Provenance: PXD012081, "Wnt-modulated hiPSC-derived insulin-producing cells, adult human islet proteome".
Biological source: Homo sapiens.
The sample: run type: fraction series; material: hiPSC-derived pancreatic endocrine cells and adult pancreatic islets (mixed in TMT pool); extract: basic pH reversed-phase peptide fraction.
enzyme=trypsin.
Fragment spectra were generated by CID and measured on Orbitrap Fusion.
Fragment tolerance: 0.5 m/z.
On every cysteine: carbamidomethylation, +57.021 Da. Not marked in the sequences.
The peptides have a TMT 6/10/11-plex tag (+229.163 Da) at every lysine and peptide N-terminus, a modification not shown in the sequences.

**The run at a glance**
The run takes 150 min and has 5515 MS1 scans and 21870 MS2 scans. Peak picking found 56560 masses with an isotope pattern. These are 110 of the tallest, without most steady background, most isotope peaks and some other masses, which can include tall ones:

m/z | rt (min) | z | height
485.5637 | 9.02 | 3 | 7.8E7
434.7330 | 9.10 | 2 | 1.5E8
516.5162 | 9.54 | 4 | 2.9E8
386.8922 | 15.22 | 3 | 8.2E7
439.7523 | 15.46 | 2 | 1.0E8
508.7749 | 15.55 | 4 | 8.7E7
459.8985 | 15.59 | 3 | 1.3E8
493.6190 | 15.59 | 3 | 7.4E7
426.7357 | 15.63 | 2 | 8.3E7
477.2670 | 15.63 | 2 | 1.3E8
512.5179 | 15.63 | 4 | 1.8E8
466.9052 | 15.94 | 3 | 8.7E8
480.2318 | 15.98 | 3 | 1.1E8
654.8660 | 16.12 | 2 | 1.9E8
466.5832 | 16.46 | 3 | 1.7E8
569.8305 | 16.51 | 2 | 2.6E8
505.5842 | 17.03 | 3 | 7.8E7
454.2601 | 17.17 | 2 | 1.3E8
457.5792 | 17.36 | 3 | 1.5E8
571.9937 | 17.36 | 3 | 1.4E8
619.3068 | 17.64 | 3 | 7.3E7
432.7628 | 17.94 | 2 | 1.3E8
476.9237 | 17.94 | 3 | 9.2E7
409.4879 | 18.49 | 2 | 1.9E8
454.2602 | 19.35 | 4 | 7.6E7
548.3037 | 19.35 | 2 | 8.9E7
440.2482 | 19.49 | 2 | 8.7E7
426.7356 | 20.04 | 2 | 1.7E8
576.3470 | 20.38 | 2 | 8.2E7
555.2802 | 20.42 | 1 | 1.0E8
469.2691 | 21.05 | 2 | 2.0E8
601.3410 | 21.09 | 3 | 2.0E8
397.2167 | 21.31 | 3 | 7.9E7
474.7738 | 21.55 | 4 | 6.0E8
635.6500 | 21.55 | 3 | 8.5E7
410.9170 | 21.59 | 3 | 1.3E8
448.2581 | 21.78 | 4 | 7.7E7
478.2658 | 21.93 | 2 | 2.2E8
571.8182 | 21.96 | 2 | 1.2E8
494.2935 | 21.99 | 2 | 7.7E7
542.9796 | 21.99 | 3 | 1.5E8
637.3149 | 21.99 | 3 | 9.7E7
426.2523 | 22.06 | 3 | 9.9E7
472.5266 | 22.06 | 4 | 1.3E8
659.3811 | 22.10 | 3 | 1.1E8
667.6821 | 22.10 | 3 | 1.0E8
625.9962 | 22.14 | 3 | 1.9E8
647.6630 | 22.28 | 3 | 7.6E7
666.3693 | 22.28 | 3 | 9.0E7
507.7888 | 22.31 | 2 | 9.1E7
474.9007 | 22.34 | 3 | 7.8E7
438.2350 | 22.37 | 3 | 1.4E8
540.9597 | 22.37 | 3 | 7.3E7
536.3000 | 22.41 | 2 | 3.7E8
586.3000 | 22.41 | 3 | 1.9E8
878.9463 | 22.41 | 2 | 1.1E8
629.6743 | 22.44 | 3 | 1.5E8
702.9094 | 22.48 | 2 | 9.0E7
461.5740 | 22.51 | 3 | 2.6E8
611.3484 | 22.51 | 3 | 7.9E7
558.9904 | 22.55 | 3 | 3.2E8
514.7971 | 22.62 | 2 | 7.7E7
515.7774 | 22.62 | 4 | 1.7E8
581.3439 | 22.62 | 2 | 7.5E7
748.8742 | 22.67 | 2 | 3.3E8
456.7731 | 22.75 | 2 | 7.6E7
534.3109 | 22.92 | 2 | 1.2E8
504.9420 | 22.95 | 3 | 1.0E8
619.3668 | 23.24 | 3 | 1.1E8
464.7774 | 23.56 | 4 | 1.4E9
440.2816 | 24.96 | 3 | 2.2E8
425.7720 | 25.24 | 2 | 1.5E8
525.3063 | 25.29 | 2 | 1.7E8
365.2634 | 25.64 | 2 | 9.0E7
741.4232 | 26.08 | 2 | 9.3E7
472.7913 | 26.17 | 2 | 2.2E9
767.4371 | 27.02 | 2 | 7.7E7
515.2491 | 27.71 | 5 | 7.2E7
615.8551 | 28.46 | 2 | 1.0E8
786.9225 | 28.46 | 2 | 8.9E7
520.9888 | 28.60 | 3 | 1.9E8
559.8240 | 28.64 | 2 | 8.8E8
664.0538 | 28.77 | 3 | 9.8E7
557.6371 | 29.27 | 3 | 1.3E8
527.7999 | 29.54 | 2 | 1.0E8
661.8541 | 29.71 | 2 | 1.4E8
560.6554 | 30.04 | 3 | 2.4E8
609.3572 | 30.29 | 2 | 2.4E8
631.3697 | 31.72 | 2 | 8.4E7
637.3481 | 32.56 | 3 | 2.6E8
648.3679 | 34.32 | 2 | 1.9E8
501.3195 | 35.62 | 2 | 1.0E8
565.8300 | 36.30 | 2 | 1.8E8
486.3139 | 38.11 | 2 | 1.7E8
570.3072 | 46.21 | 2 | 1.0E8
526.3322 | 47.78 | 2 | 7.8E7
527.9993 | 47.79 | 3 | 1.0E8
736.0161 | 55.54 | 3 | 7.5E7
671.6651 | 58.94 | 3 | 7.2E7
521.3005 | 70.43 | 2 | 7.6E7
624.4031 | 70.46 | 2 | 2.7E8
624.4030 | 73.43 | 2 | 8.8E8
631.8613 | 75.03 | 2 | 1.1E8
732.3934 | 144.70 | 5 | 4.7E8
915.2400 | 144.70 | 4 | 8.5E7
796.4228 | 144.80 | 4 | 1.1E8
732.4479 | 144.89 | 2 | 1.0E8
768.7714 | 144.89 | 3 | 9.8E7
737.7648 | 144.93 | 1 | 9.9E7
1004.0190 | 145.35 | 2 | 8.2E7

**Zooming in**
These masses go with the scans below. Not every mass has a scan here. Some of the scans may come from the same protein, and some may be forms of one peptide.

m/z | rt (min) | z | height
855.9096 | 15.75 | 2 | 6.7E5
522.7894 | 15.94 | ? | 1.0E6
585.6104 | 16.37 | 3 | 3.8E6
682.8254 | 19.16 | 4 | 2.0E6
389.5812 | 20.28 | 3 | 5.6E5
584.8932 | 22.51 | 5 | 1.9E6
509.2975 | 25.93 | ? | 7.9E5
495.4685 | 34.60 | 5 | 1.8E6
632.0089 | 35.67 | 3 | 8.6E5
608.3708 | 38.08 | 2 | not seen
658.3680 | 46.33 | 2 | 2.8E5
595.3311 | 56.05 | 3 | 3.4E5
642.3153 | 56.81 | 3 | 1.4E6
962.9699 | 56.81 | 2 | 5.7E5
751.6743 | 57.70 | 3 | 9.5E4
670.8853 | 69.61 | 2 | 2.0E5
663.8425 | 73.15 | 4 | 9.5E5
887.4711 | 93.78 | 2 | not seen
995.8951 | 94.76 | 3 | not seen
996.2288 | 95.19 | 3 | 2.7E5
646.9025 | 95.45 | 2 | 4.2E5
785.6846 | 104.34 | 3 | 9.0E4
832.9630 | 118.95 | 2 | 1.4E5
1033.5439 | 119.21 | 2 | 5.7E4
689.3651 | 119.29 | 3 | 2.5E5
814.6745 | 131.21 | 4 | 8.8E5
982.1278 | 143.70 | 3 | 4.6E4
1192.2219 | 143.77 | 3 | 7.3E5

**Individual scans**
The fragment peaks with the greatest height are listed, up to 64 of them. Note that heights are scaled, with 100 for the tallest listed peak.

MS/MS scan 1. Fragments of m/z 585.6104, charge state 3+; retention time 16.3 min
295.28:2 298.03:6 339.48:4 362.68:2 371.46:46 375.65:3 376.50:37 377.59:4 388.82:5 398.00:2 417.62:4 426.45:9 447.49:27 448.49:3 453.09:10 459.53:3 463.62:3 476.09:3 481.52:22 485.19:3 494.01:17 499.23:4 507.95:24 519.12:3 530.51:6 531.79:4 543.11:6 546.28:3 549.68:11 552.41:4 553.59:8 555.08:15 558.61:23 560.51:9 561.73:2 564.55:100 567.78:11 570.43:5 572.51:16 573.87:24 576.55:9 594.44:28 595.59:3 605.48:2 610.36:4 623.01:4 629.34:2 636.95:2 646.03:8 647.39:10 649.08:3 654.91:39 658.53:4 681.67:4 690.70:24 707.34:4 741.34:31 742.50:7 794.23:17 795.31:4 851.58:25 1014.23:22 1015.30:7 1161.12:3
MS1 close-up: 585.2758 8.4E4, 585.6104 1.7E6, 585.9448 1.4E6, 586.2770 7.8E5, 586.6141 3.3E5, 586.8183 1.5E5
Peaks accounted for: [(376.50, "y(1) +K"), (447.49, "y(2) +A"), (610.36, "y(3) +M(+31.99)"), (741.34, "y(4) +M"), (371.46, "y(4)++"), (453.09, "y(5)++ +Y"), (481.52, "y(6)++ +G"), (555.08, "y(7)++ +M(+15.99)"), (605.48, "y(8)++ +T"), (649.08, "y(9)++ +S"), (546.28, "b(3) +DNS"), (647.39, "b(4) +T"), (794.23, "b(5) +M(+15.99)"), (851.58, "b(6) +G"), (426.45, "b(6)++"), (507.95, "b(7)++ +Y"), (654.91, "b(9)++ +MM(+31.99)"), (690.70, "b(10)++ +A"), (629.34, "b(4)-H2O"), (564.55, "b(8)-H2O++"), (646.03, "b(9)-H2O++"), (377.59, "y(1) isotope"), (448.49, "y(2) isotope"), (742.50, "y(4) isotope"), (795.31, "b(5) isotope")]
Peptide: DNSTM(+15.99)GYMM(+31.99)AK, more likely than not; else DNSTM(+15.99)GYM(+31.99)MAK, less likely
Localization is not certain.
Protein: Heat shock protein HSP 90-beta (HSP90AB1, P08238) (or a close relative)

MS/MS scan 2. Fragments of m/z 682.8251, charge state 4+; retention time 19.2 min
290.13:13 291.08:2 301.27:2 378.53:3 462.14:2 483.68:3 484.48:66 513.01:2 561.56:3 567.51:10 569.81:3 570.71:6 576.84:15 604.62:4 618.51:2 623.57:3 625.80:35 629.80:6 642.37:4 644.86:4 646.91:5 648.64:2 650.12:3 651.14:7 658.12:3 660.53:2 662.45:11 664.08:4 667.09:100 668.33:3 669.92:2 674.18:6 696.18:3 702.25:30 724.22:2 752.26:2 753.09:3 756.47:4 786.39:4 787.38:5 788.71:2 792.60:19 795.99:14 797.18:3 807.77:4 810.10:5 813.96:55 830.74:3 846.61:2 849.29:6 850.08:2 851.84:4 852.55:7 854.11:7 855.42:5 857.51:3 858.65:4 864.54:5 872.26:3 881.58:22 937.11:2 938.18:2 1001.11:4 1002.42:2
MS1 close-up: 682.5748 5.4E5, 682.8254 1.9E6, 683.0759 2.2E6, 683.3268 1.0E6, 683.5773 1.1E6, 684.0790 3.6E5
Peaks accounted for: [(290.13, "y(2) +DR"), (881.58, "y(19)++"), (852.55, "b(4)"), (484.48, "b(5)++ +D"), (795.99, "b(14)++"), (864.54, "b(15)++ +H"), (576.84, "b(15)+++"), (625.80, "b(16)+++ +M(+15.99)"), (702.25, "b(19)+++ +GGN(+0.98)"), (813.96, "b(22)+++ +YGD")]
Peptide: APKPDGPGGGPGGSHM(+15.99)GGN(+0.98)YGDDR, highly likely
Protein: RNA-binding protein FUS (FUS, P35637)

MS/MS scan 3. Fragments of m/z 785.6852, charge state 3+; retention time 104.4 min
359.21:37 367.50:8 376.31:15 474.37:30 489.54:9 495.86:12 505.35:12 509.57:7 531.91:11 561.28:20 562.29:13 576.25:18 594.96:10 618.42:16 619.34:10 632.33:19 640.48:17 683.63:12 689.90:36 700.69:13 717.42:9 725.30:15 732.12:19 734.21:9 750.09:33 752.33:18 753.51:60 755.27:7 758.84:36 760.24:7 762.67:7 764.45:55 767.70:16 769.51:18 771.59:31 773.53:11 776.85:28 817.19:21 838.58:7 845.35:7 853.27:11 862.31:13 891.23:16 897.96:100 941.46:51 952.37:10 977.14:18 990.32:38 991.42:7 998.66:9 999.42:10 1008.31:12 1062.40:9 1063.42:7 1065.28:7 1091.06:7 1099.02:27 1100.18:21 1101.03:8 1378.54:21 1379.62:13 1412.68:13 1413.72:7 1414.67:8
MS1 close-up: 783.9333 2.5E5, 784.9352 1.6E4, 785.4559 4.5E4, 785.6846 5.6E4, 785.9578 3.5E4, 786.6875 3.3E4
Peaks accounted for: [(359.21, "y(3) +PSR"), (474.37, "y(4) +D"), (561.28, "y(5) +S"), (632.33, "y(6) +A"), (817.19, "y(8) +GQ"), (977.14, "y(9) +C"), (489.54, "y(9)++"), (683.63, "y(12)++ +CEV"), (891.23, "b(5)"), (990.32, "b(6) +V"), (495.86, "b(6)++"), (1378.54, "b(9) +CEV"), (689.90, "b(9)++"), (862.31, "b(12)++ +CGQ"), (897.96, "b(13)++ +A"), (941.46, "b(14)++ +S"), (999.42, "b(15)++ +D"), (1091.06, "b(17)++ +PS"), (853.27, "b(12)-H2O++"), (991.42, "b(6) isotope"), (1379.62, "b(9) isotope")]
Peptide: CVECIVCEVCGQASDPSR, almost certain
Protein: Histone-lysine N-methyltransferase 2D (KMT2D, O14686)

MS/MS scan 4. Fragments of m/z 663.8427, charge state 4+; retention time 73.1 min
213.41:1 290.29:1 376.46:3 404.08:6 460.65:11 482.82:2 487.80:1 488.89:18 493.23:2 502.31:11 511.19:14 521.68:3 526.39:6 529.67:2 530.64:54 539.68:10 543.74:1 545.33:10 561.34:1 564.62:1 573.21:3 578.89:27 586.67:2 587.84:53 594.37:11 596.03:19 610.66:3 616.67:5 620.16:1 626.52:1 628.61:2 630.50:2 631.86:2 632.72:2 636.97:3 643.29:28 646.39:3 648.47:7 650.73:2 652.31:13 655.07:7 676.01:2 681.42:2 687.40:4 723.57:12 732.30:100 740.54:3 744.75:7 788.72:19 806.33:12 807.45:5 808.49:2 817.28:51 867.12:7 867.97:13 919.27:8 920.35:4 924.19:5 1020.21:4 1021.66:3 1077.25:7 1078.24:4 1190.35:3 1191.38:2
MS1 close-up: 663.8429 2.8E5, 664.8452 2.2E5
Peaks accounted for: [(652.31, "y(9)++"), (732.30, "y(10)++ +C"), (817.28, "y(12)++ +GL"), (594.37, "b(3) +SYN"), (806.33, "b(5) +PD"), (919.27, "b(6) +L"), (1020.21, "b(7) +T"), (1077.25, "b(8) +G"), (1190.35, "b(9) +L"), (596.03, "b(9)++"), (586.67, "b(9)-H2O++"), (643.29, "y(9)-NH3++ or y(9)-H2O++"), (788.72, "b(12)++ or y(11)++"), (807.45, "b(5) isotope"), (920.35, "b(6) isotope"), (1078.24, "b(8) isotope"), (1191.38, "b(9) isotope")]
Peptide: SYNPDLTGLCEPTPHDHIK, almost certain
Protein: E3 ubiquitin-protein ligase CBL-B (CBLB, Q13191)

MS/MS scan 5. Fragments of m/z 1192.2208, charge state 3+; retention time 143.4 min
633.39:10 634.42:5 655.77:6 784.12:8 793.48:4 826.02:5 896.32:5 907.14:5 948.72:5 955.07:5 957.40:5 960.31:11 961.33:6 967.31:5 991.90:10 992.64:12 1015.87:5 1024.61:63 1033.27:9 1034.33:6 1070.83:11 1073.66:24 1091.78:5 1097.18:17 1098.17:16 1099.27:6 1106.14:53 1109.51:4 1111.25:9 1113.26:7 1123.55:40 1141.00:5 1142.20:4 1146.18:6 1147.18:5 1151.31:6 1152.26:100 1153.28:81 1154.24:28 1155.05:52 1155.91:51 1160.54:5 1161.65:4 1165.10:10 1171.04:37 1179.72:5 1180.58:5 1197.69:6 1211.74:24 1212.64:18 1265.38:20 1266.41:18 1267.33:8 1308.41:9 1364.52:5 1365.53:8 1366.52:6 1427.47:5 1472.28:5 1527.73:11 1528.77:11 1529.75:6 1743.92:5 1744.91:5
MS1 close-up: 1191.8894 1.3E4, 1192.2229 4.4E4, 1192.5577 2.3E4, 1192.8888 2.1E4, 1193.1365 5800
Peaks accounted for: [(1152.26, "y(10)"), (1265.38, "y(11) +I"), (1364.52, "y(12) +V"), (1527.73, "y(13) +Y"), (960.31, "b(7)"), (1155.05, "b(18)++"), (1211.74, "b(19)++ +I"), (957.40, "b(15)-H2O++"), (633.39, "y(11)++ or y(6)"), (1097.18, "b(8) or b(17)-NH3++"), (961.33, "b(7) isotope"), (1153.28, "y(10) isotope"), (1266.41, "y(11) isotope"), (1528.77, "y(13) isotope")]
Peptide: GM(+15.99)QELGVHPDQETYTDYVIPCFDSVNSAR via the M+1 peak, about even; else GM(+15.99)Q(+0.98)ELGVHPDQETYTDYVIPCFDSVNSAR, less likely; else GM(+15.99)QELGVHPDQ(+0.98)ETYTDYVIPCFDSVNSAR, less likely
Protein: Leucine-rich PPR motif-containing protein, mitochondrial (LRPPRC, P42704), if the peptide is right

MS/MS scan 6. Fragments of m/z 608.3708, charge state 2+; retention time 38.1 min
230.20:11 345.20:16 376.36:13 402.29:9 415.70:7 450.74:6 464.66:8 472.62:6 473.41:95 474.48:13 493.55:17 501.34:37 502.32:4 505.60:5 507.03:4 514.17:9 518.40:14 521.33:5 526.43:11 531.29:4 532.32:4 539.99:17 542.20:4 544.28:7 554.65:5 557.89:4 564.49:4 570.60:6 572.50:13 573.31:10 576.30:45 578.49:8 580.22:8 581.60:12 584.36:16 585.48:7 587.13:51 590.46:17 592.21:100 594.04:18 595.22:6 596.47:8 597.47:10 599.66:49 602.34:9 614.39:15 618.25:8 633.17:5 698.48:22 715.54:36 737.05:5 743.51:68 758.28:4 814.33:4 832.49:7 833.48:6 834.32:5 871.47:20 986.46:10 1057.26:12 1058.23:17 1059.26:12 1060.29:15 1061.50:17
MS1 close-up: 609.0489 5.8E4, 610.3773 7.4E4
Peaks accounted for: [(376.36, "y(1) +K"), (473.41, "y(2) +P"), (602.34, "y(3) +E"), (715.54, "y(4) +L"), (871.47, "y(6) +GV"), (345.20, "b(1) +D"), (402.29, "b(2) +G"), (501.34, "b(3) +V"), (614.39, "b(4) +L"), (743.51, "b(5) +E"), (584.36, "y(3)-H2O"), (698.48, "y(4)-NH3"), (596.47, "b(4)-H2O"), (599.66, "precursor-H2O++"), (474.48, "y(2) isotope"), (502.32, "b(3) isotope")]
Peptide: DGVLEPK, almost certain
Protein: RalA-binding protein 1 (RALBP1, Q15311)

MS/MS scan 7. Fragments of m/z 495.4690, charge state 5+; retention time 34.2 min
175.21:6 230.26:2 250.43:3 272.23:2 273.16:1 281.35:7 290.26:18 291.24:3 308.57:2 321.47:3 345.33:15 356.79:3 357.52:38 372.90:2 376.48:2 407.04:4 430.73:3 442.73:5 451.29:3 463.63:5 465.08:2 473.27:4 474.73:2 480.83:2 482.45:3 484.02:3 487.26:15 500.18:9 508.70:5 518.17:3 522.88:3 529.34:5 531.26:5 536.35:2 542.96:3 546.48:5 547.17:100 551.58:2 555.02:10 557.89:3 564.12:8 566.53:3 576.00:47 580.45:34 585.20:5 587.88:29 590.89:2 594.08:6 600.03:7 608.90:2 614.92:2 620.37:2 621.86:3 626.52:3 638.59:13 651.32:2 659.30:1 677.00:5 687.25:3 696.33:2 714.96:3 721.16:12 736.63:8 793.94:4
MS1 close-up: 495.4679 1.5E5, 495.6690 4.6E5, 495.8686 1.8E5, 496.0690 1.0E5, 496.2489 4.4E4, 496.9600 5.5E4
Peaks accounted for: no ion series assigned
Peptide: no reliable match

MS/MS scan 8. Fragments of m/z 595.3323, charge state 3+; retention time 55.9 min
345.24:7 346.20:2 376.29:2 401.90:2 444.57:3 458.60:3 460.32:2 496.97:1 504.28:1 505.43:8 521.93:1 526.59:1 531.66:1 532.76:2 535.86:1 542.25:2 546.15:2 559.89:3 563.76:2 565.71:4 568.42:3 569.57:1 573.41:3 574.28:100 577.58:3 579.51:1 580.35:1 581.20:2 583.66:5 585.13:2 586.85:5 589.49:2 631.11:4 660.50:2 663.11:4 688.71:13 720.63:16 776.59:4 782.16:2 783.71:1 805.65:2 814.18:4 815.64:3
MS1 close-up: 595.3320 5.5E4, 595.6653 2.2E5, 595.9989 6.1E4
Peaks accounted for: [(345.24, "y(3) +IGR"), (460.32, "y(4) +D"), (542.25, "y(9)++"), (401.90, "b(3)++ +KNT"), (663.11, "b(7)++"), (720.63, "b(8)++ +D")]
Peptide: KNTIM(+15.99)FDDIGR, almost certain
Protein: Ubiquitin-like domain-containing CTD phosphatase 1 (UBLCP1, Q8WVY7)

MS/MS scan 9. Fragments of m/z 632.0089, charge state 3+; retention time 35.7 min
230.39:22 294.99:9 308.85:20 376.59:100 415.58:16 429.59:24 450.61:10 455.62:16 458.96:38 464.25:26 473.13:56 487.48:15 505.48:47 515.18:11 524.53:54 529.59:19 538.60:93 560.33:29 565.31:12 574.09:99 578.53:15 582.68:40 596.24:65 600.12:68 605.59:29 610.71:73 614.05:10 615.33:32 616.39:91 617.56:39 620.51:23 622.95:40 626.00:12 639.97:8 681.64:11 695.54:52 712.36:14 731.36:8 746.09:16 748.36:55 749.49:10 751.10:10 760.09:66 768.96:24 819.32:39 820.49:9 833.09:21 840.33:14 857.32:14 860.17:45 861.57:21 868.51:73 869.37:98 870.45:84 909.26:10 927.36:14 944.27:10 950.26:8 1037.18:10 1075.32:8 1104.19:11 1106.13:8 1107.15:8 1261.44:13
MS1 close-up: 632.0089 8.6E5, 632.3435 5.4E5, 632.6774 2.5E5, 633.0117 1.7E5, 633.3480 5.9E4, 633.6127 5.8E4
Peaks accounted for: [(376.59, "y(1) +K"), (505.48, "y(2) +E"), (748.36, "y(4) +DQ"), (819.32, "y(5) +A"), (639.97, "y(9)++"), (487.48, "b(2) +TR"), (616.39, "b(3) +E"), (308.85, "b(3)++"), (429.59, "b(5)++ +LQ"), (473.13, "b(6)++ +S"), (538.60, "b(7)++ +M"), (574.09, "b(8)++ +A"), (695.54, "b(10)++ +DQ"), (760.09, "b(11)++ +E"), (731.36, "y(4)-NH3"), (712.36, "b(4)-NH3"), (751.10, "b(11)-H2O++"), (626.00, "precursor-H2O+++"), (617.56, "b(3) isotope"), (749.49, "y(4) isotope"), (820.49, "y(5) isotope")]
Peptide: TRELQSMADQEK, almost certain
Protein: Pyrroline-5-carboxylate reductase 2 (PYCR2, Q96C36)

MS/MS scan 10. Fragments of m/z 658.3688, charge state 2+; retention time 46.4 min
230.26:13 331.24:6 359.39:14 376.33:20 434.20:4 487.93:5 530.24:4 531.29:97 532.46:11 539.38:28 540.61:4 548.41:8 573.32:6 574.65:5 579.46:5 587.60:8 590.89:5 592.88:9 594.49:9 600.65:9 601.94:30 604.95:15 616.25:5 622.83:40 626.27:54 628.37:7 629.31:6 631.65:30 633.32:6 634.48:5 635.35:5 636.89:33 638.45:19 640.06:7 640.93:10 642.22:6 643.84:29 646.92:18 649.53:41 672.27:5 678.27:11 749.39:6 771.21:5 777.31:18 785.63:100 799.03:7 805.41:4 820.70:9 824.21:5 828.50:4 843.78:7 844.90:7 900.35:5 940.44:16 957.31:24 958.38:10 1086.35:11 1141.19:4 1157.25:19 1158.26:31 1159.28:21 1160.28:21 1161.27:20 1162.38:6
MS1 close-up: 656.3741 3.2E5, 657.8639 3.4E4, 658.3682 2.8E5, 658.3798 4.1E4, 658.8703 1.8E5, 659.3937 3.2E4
Peaks accounted for: [(376.33, "y(1) +K"), (539.38, "y(2) +Y"), (638.45, "y(3) +V"), (785.63, "y(4) +F"), (957.31, "y(6) +GD"), (359.39, "b(1) +E"), (531.29, "b(3) +GD"), (678.27, "b(4) +F"), (777.31, "b(5) +V"), (940.44, "b(6) +Y"), (331.24, "a(1)"), (749.39, "a(5)"), (649.53, "precursor-H2O++"), (532.46, "b(3) isotope"), (958.38, "y(6) isotope")]
Peptide: EGDFVYK, almost certain
Protein: SAM and SH3 domain-containing protein 1 (SASH1, O94885)

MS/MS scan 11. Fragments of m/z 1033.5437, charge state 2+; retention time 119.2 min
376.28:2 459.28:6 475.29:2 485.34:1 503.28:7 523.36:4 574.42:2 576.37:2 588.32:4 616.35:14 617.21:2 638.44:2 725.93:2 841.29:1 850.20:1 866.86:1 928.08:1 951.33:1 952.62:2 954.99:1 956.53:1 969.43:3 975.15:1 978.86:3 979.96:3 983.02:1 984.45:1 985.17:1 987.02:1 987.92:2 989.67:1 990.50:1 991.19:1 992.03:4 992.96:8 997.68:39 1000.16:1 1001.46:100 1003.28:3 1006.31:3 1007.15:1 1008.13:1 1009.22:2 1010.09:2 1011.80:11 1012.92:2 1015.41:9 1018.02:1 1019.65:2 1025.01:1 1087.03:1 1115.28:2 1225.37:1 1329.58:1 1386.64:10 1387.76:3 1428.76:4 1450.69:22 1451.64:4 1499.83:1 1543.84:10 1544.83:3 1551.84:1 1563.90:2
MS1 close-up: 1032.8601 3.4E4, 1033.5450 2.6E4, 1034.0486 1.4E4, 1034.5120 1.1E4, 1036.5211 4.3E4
Peaks accounted for: [(376.28, "y(1) +K"), (523.36, "y(2) +M(+15.99)"), (1450.69, "y(10)"), (503.28, "b(2) +SW"), (616.35, "b(3) +L"), (1428.76, "b(10)"), (1543.84, "b(11) +D"), (475.29, "a(2)"), (588.32, "a(3)"), (617.21, "b(3) isotope"), (1451.64, "y(10) isotope"), (1544.83, "b(11) isotope")]
Peptide: SWLPQNCTLVDM(+15.99)K, almost certain
Protein: Bifunctional phosphoribosylaminoimidazole carboxylase/phosphoribosylaminoimidazole succinocarboxamide synthetase (PAICS, P22234)

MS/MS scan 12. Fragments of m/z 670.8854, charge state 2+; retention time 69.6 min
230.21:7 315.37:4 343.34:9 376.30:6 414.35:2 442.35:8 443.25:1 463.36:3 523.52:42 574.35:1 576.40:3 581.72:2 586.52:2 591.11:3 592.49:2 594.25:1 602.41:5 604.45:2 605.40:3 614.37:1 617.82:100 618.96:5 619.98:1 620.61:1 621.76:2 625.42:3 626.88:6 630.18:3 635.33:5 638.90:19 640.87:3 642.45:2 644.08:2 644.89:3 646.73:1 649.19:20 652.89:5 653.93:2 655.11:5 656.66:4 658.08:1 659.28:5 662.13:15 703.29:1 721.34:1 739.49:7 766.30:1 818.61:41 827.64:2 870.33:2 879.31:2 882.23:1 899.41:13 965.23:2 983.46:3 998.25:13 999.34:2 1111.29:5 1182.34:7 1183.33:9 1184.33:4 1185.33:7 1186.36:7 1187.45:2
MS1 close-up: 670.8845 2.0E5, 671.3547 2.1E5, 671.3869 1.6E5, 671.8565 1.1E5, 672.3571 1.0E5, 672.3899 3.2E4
Peaks accounted for: [(376.30, "y(1) +K"), (523.52, "y(2) +F"), (739.49, "y(4) +TD"), (899.41, "y(5) +C"), (343.34, "b(1) +L"), (442.35, "b(2) +V"), (602.41, "b(3) +C"), (818.61, "b(5) +TD"), (315.37, "a(1)"), (414.35, "a(2)"), (662.13, "precursor-H2O++"), (443.25, "b(2) isotope")]
Peptide: LVCTDFK, almost certain
Protein: Myotubularin-related protein 12 (MTMR12, Q9C0I1)

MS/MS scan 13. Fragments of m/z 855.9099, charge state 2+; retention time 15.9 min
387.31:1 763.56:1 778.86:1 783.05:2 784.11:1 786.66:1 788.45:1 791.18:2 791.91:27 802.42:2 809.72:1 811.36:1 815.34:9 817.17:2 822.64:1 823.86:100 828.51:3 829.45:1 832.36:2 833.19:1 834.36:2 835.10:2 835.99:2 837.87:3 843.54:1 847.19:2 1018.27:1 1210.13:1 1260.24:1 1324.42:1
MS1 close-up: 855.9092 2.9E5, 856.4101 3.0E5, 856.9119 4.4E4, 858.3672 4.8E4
Peaks accounted for: [(847.19, "precursor-H2O++")]
Peptide: ASNAM(+15.99)M(+15.99)NNNDLVR, about even
Protein: Tropomodulin-1 (TMOD1, P28289), if the peptide is right

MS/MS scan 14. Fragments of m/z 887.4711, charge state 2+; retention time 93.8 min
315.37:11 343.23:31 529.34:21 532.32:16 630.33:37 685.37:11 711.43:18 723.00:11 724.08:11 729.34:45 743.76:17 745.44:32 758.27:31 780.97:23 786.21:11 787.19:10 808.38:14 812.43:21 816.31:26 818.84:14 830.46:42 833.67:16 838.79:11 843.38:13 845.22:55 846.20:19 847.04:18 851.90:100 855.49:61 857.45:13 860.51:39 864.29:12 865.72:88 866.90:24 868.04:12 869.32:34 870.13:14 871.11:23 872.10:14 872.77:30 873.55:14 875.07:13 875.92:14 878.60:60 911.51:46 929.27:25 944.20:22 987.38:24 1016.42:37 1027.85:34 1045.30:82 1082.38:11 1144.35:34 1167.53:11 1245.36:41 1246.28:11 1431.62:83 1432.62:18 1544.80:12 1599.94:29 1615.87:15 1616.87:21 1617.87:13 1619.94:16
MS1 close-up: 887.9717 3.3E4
Peaks accounted for: [(532.32, "y(4)"), (758.27, "y(6) +PE"), (845.22, "y(7) +S"), (944.20, "y(8) +V"), (1045.30, "y(9) +T"), (1144.35, "y(10) +V"), (1245.36, "y(11) +T"), (1431.62, "y(12) +W"), (343.23, "b(1) +I"), (529.34, "b(2) +W"), (630.33, "b(3) +T"), (729.34, "b(4) +V"), (830.46, "b(5) +T"), (929.27, "b(6) +V"), (1016.42, "b(7) +S"), (1599.94, "b(12)"), (711.43, "b(4)-H2O"), (812.43, "b(5)-H2O"), (911.51, "b(6)-H2O"), (878.60, "precursor-H2O++"), (846.20, "y(7) isotope"), (1246.28, "y(11) isotope"), (1432.62, "y(12) isotope")]
Peptide: IWTVTVSPEQNDR, almost certain
Protein: (Lyso)-N-acylphosphatidylethanolamine lipase (ABHD4, Q8TB40)

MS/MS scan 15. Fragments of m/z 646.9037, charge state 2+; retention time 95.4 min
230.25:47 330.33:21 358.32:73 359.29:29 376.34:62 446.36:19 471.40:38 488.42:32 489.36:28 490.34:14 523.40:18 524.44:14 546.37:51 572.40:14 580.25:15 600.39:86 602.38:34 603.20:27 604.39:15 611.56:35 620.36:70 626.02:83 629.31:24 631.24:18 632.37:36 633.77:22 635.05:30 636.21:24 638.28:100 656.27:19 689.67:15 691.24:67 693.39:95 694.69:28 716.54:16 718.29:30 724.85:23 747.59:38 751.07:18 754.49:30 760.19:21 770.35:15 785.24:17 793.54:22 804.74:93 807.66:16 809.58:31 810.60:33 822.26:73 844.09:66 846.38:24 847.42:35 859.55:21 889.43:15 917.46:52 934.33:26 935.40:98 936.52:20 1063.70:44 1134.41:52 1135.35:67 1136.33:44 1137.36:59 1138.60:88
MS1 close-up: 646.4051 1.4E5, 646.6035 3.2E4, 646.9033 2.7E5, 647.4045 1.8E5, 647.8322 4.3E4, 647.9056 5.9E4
Peaks accounted for: [(376.34, "y(1) +K"), (546.37, "y(3) +GL"), (693.39, "y(4) +F"), (822.26, "y(5) +E"), (935.40, "y(6) +L"), (358.32, "b(1) +Q"), (471.40, "b(2) +L"), (600.39, "b(3) +E"), (747.59, "b(4) +F"), (917.46, "b(6) +GL"), (330.33, "a(1)"), (572.40, "a(3)"), (638.28, "precursor-H2O++"), (936.52, "y(6) isotope")]
Peptide: QLEFGLK, almost certain
Protein: Zinc finger protein 8 (ZNF8, P17098)

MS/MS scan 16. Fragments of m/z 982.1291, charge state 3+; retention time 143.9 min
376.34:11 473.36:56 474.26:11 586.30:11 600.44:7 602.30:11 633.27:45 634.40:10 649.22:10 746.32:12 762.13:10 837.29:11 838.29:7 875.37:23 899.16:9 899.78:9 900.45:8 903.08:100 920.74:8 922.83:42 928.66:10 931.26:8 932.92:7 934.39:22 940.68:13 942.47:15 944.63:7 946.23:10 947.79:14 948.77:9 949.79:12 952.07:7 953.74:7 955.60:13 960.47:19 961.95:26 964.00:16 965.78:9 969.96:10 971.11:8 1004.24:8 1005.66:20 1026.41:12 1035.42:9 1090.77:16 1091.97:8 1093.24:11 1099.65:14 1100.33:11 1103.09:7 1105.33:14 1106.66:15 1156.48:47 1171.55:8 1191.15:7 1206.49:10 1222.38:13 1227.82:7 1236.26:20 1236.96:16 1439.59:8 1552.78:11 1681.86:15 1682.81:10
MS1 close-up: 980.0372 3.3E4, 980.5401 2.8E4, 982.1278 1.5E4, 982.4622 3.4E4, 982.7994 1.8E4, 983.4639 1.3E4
Peaks accounted for: [(376.34, "y(1) +K"), (473.36, "y(2) +P"), (633.27, "y(3) +C"), (875.37, "y(5) +EI"), (1004.24, "y(6) +E"), (1105.33, "y(7) +T"), (1206.49, "y(8) +T"), (586.30, "b(3) +CPV"), (946.23, "b(6) +CLS"), (1093.24, "b(7) +M(+15.99)"), (1222.38, "b(8) +E"), (1439.59, "b(10) +GC"), (1552.78, "b(11) +L"), (920.74, "b(14)++ +EGT"), (1035.42, "b(16)++ +TE"), (1156.48, "b(18)++ +EI"), (1236.96, "b(19)++ +C"), (961.95, "b(15)-H2O++"), (1026.41, "b(16)-H2O++"), (746.32, "y(4) or b(4)"), (1100.33, "y(17)++ or b(17)++"), (474.26, "y(2) isotope"), (634.40, "y(3) isotope")]
Peptide: CPVCLSM(+15.99)EGCLEGTTEEICPK, almost certain
Protein: CD177 antigen (CD177, Q8N6Q3)

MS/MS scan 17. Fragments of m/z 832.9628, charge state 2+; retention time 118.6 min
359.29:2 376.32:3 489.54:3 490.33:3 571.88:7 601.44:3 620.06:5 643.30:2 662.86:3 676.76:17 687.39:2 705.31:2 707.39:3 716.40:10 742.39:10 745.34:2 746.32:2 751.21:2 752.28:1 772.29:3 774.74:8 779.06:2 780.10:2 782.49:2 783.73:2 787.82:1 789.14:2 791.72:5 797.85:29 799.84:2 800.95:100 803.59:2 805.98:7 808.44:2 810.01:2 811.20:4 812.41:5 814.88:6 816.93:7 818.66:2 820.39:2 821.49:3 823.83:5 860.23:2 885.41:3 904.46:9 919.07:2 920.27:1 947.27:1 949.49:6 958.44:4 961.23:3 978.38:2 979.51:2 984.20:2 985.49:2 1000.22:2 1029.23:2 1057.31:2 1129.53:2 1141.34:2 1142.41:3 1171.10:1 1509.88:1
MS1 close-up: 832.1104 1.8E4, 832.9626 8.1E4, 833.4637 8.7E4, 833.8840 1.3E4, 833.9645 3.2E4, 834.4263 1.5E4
Peaks accounted for: [(376.32, "y(1) +K"), (489.54, "y(2) +I"), (707.39, "y(4) +AM(+15.99)"), (949.49, "y(6) +LE"), (601.44, "b(3) +ELE"), (716.40, "b(4) +D"), (958.44, "b(6) +LE"), (818.66, "y(5)-H2O")]
Peptide: ELEDLEAM(+15.99)IK, highly likely
Protein: a variant or close relative of Pre-mRNA-processing factor 40 homolog A (PRPF40A, O75400)

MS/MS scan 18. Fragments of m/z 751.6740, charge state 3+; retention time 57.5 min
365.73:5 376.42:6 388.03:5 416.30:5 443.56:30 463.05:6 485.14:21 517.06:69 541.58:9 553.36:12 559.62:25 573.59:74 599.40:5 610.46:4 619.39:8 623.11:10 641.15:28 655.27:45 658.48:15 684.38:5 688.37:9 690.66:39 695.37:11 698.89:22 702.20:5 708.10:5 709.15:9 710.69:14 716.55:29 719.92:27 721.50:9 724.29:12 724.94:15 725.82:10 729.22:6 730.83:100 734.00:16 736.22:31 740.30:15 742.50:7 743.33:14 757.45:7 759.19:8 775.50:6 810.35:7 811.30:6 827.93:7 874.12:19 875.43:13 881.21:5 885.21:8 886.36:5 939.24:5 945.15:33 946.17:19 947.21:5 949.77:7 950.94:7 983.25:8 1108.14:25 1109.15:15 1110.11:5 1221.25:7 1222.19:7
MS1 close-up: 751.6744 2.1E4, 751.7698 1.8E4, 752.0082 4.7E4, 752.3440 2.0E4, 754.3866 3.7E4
Peaks accounted for: [(759.19, "y(5)"), (874.12, "y(6) +D"), (945.15, "y(7) +A"), (1108.14, "y(8) +Y"), (1221.25, "y(9) +L"), (416.30, "b(2) +SV"), (553.36, "b(3) +H"), (757.45, "b(5) +GF"), (885.21, "b(6) +Q"), (443.56, "b(6)++"), (517.06, "b(7)++ +M(+15.99)"), (573.59, "b(8)++ +L"), (655.27, "b(9)++ +Y"), (690.66, "b(10)++ +A"), (827.93, "b(12)++ +DC"), (388.03, "a(2)"), (729.22, "a(5)"), (886.36, "b(6) isotope"), (946.17, "y(7) isotope"), (1109.15, "y(8) isotope"), (1222.19, "y(9) isotope")]
Peptide: SVHGFQM(+15.99)LYADCYM(+15.99)NR, almost certain
Protein: Delta(24)-sterol reductase (DHCR24, Q15392)

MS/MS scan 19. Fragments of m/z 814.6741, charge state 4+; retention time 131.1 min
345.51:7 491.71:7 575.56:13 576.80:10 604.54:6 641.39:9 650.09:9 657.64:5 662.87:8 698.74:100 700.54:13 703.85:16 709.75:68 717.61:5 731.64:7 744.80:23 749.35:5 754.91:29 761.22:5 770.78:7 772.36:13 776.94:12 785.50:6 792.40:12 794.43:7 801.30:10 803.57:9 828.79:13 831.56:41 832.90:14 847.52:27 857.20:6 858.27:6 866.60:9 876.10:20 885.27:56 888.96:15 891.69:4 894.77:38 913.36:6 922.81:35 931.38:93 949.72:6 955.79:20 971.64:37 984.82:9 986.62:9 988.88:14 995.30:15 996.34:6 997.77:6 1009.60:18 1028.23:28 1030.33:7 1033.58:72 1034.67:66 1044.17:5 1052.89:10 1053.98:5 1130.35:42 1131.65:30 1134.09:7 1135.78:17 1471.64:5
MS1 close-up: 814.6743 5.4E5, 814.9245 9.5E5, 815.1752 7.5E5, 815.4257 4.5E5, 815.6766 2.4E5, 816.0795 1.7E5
Peaks accounted for: [(717.61, "y(6)"), (831.56, "y(7) +N"), (1033.58, "y(9) +SD"), (1130.35, "y(10) +P"), (744.80, "y(11)++ +K"), (801.30, "y(12)++ +I"), (931.38, "y(14)++ +FL"), (988.88, "y(15)++ +D"), (1052.89, "y(16)++ +E"), (894.77, "y(20)+++"), (866.60, "b(5)"), (995.30, "b(6) +E"), (698.74, "b(9)++ +RED"), (828.79, "b(11)++ +FL"), (885.27, "b(12)++ +I"), (709.75, "b(13)+++ +K"), (922.81, "b(19)+++"), (955.79, "b(20)+++ +V"), (1044.17, "y(16)-H2O++"), (876.10, "b(12)-H2O++"), (996.34, "b(6) isotope")]
Peptide: DTEQYEREDFLIKPSDNLIVCGR, almost certain
Protein: Periodic tryptophan protein 1 homolog (PWP1, Q13610)

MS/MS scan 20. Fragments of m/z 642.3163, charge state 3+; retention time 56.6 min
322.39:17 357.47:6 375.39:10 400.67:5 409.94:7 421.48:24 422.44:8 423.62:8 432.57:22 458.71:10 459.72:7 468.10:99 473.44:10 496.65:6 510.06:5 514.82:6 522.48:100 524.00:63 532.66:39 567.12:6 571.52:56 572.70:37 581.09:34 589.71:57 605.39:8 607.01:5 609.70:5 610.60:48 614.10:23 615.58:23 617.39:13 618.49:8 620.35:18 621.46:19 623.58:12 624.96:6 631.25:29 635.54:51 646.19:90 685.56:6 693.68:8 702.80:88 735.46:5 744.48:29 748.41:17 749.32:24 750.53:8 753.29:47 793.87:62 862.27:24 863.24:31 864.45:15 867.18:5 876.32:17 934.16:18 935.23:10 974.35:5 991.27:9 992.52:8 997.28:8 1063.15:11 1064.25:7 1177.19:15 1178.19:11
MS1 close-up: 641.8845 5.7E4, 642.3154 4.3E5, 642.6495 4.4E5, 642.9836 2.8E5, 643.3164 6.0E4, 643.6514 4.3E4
Peaks accounted for: [(322.39, "y(2) +M(+15.99)R"), (522.48, "y(4) +TV"), (635.54, "y(5) +L"), (748.41, "y(6) +I"), (862.27, "y(7) +N"), (991.27, "y(8) +E"), (473.44, "b(3) +AGD"), (620.35, "b(4) +M(+15.99)"), (749.32, "b(5) +E"), (863.24, "b(6) +N"), (468.10, "b(7)++ +A"), (532.66, "b(8)++ +E"), (589.71, "b(9)++ +N"), (646.19, "b(10)++ +I"), (702.80, "b(11)++ +L"), (753.29, "b(12)++ +T"), (876.32, "b(14)++ +VM(+15.99)"), (617.39, "y(5)-H2O"), (458.71, "b(7)-H2O++")]
Peptide: AGDM(+15.99)ENAENILTVM(+15.99)R, almost certain
Protein: Leucine-rich PPR motif-containing protein, mitochondrial (LRPPRC, P42704)

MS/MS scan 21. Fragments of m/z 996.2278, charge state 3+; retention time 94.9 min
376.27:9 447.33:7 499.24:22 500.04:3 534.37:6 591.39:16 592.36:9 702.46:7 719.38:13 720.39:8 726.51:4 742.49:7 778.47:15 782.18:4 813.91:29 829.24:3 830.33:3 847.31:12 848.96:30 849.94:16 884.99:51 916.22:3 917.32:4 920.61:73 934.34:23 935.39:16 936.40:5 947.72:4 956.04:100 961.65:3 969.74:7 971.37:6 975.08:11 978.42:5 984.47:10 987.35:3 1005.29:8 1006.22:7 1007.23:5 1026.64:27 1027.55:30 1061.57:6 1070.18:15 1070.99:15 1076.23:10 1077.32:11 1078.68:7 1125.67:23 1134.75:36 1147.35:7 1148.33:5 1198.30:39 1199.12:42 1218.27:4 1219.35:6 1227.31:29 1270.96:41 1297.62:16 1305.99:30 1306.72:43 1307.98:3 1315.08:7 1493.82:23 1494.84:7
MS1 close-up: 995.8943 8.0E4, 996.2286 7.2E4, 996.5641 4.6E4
Peaks accounted for: [(376.27, "y(1) +K"), (447.33, "y(2) +A"), (534.37, "y(3) +S"), (591.39, "y(4) +G"), (719.38, "y(5) +Q"), (847.31, "y(6) +Q"), (934.34, "y(7) +S"), (702.46, "b(2) +DK"), (884.99, "b(14)++"), (920.61, "b(15)++ +A"), (956.04, "b(16)++ +A"), (1027.55, "b(18)++ +AA"), (1070.99, "b(19)++ +S"), (1134.75, "b(20)++ +Q"), (1199.12, "b(21)++ +Q"), (1227.31, "b(22)++ +G"), (1270.96, "b(23)++ +S"), (1305.99, "b(24)++ +A"), (1061.57, "b(19)-H2O++"), (1218.27, "b(22)-H2O++"), (778.47, "b(11)++ or y(16)-H2O++"), (813.91, "b(12)++ or y(17)-H2O++"), (1125.67, "b(6)-H2O or b(20)-H2O++"), (1297.62, "b(24)-H2O++ or b(24)-NH3++"), (935.39, "y(7) isotope")]
Peptide: DKLAQ(+0.98)QQAAAAAAAAAAASQQGSAK, less likely; else DKLAQQQ(+0.98)AAAAAAAAAAASQQGSAK, less likely; else DKLAQQ(+0.98)QAAAAAAAAAAASQQGSAK, less likely; else DKLAQQQAAAAAAAAAAASQQGSAK via the M+1 peak, less likely
Protein: F-box-like/WD repeat-containing protein TBL1XR1 (TBL1XR1, Q9BZK7)

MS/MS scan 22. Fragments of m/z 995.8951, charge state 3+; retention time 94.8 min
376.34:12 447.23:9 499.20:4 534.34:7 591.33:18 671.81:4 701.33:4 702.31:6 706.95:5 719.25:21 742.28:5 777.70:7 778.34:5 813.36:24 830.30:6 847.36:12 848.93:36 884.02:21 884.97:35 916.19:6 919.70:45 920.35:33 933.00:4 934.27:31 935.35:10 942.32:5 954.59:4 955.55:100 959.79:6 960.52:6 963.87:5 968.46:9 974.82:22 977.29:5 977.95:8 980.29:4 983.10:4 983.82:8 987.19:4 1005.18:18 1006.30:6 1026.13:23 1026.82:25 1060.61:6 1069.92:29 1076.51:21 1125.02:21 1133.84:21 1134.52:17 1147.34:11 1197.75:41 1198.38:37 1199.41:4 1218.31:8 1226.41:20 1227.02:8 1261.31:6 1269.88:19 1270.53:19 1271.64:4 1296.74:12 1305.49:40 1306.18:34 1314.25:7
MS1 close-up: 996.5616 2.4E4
Peaks accounted for: [(376.34, "y(1) +K"), (447.23, "y(2) +A"), (534.34, "y(3) +S"), (591.33, "y(4) +G"), (719.25, "y(5) +Q"), (847.36, "y(6) +Q"), (934.27, "y(7) +S"), (1005.18, "y(8) +A"), (1076.51, "y(9) +A"), (1147.34, "y(10) +A"), (702.31, "b(2) +DK"), (1270.53, "b(7)"), (742.28, "b(10)++ +AAA"), (813.36, "b(12)++ +AA"), (848.93, "b(13)++ +A"), (884.97, "b(14)++ +A"), (919.70, "b(15)++ +A"), (955.55, "b(16)++ +A"), (1026.82, "b(18)++ +AA"), (1069.92, "b(19)++ +S"), (1197.75, "b(21)++ +QQ"), (1226.41, "b(22)++ +G"), (1269.88, "b(23)++ +S"), (1305.49, "b(24)++ +A"), (701.33, "y(5)-H2O"), (830.30, "y(6)-NH3"), (1125.02, "b(20)-H2O++"), (1296.74, "b(24)-H2O++"), (935.35, "y(7) isotope"), (1006.30, "y(8) isotope"), (1271.64, "b(7) isotope")]
Peptide: DKLAQQQAAAAAAAAAAASQQGSAK, almost certain
Protein: F-box-like/WD repeat-containing protein TBL1XR1 (TBL1XR1, Q9BZK7)

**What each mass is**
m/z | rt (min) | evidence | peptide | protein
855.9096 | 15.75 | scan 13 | ASNAM(+15.99)M(+15.99)NNNDLVR (uncertain) | TMOD1, if the peptide is right
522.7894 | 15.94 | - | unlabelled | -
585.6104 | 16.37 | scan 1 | DNSTM(+15.99)GYMM(+31.99)AK (site uncertain) | HSP90AB1 (or a close relative)
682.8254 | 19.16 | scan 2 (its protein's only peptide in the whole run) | APKPDGPGGGPGGSHM(+15.99)GGN(+0.98)YGDDR | FUS (rests on one peptide)
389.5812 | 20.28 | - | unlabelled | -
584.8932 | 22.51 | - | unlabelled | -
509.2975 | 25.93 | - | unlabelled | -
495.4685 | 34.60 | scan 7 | unlabelled | -
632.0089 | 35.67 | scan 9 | TRELQSMADQEK | PYCR2
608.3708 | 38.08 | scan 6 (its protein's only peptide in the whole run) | DGVLEPK | RALBP1 (rests on one peptide)
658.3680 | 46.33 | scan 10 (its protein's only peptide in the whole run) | EGDFVYK | SASH1 (rests on one peptide)
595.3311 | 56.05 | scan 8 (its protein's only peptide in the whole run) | KNTIM(+15.99)FDDIGR | UBLCP1 (rests on one peptide)
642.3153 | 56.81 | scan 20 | AGDM(+15.99)ENAENILTVM(+15.99)R | LRPPRC
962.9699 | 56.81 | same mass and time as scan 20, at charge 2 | AGDM(+15.99)ENAENILTVM(+15.99)R | LRPPRC
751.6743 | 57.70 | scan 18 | SVHGFQM(+15.99)LYADCYM(+15.99)NR | DHCR24
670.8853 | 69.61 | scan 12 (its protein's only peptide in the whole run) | LVCTDFK | MTMR12 (rests on one peptide)
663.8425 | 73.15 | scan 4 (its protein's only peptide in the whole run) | SYNPDLTGLCEPTPHDHIK | CBLB (rests on one peptide)
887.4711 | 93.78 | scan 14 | IWTVTVSPEQNDR | ABHD4
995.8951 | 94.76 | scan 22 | DKLAQQQAAAAAAAAAAASQQGSAK | TBL1XR1
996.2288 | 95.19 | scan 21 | DKLAQ(+0.98)QQAAAAAAAAAAASQQGSAK (modification uncertain) | TBL1XR1
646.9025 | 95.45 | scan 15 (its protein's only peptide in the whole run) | QLEFGLK | ZNF8 (rests on one peptide)
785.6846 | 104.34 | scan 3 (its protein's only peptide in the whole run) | CVECIVCEVCGQASDPSR | KMT2D (rests on one peptide)
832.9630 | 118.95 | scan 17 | ELEDLEAM(+15.99)IK | a variant or close relative of PRPF40A
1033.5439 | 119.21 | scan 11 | SWLPQNCTLVDM(+15.99)K | PAICS
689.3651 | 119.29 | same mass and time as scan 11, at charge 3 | SWLPQNCTLVDM(+15.99)K | PAICS
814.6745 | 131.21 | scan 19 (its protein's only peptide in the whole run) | DTEQYEREDFLIKPSDNLIVCGR | PWP1 (rests on one peptide)
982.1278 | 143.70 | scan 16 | CPVCLSM(+15.99)EGCLEGTTEEICPK | CD177
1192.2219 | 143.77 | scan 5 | GM(+15.99)QELGVHPDQETYTDYVIPCFDSVNSAR via the M+1 peak (uncertain) | LRPPRC, if the peptide is right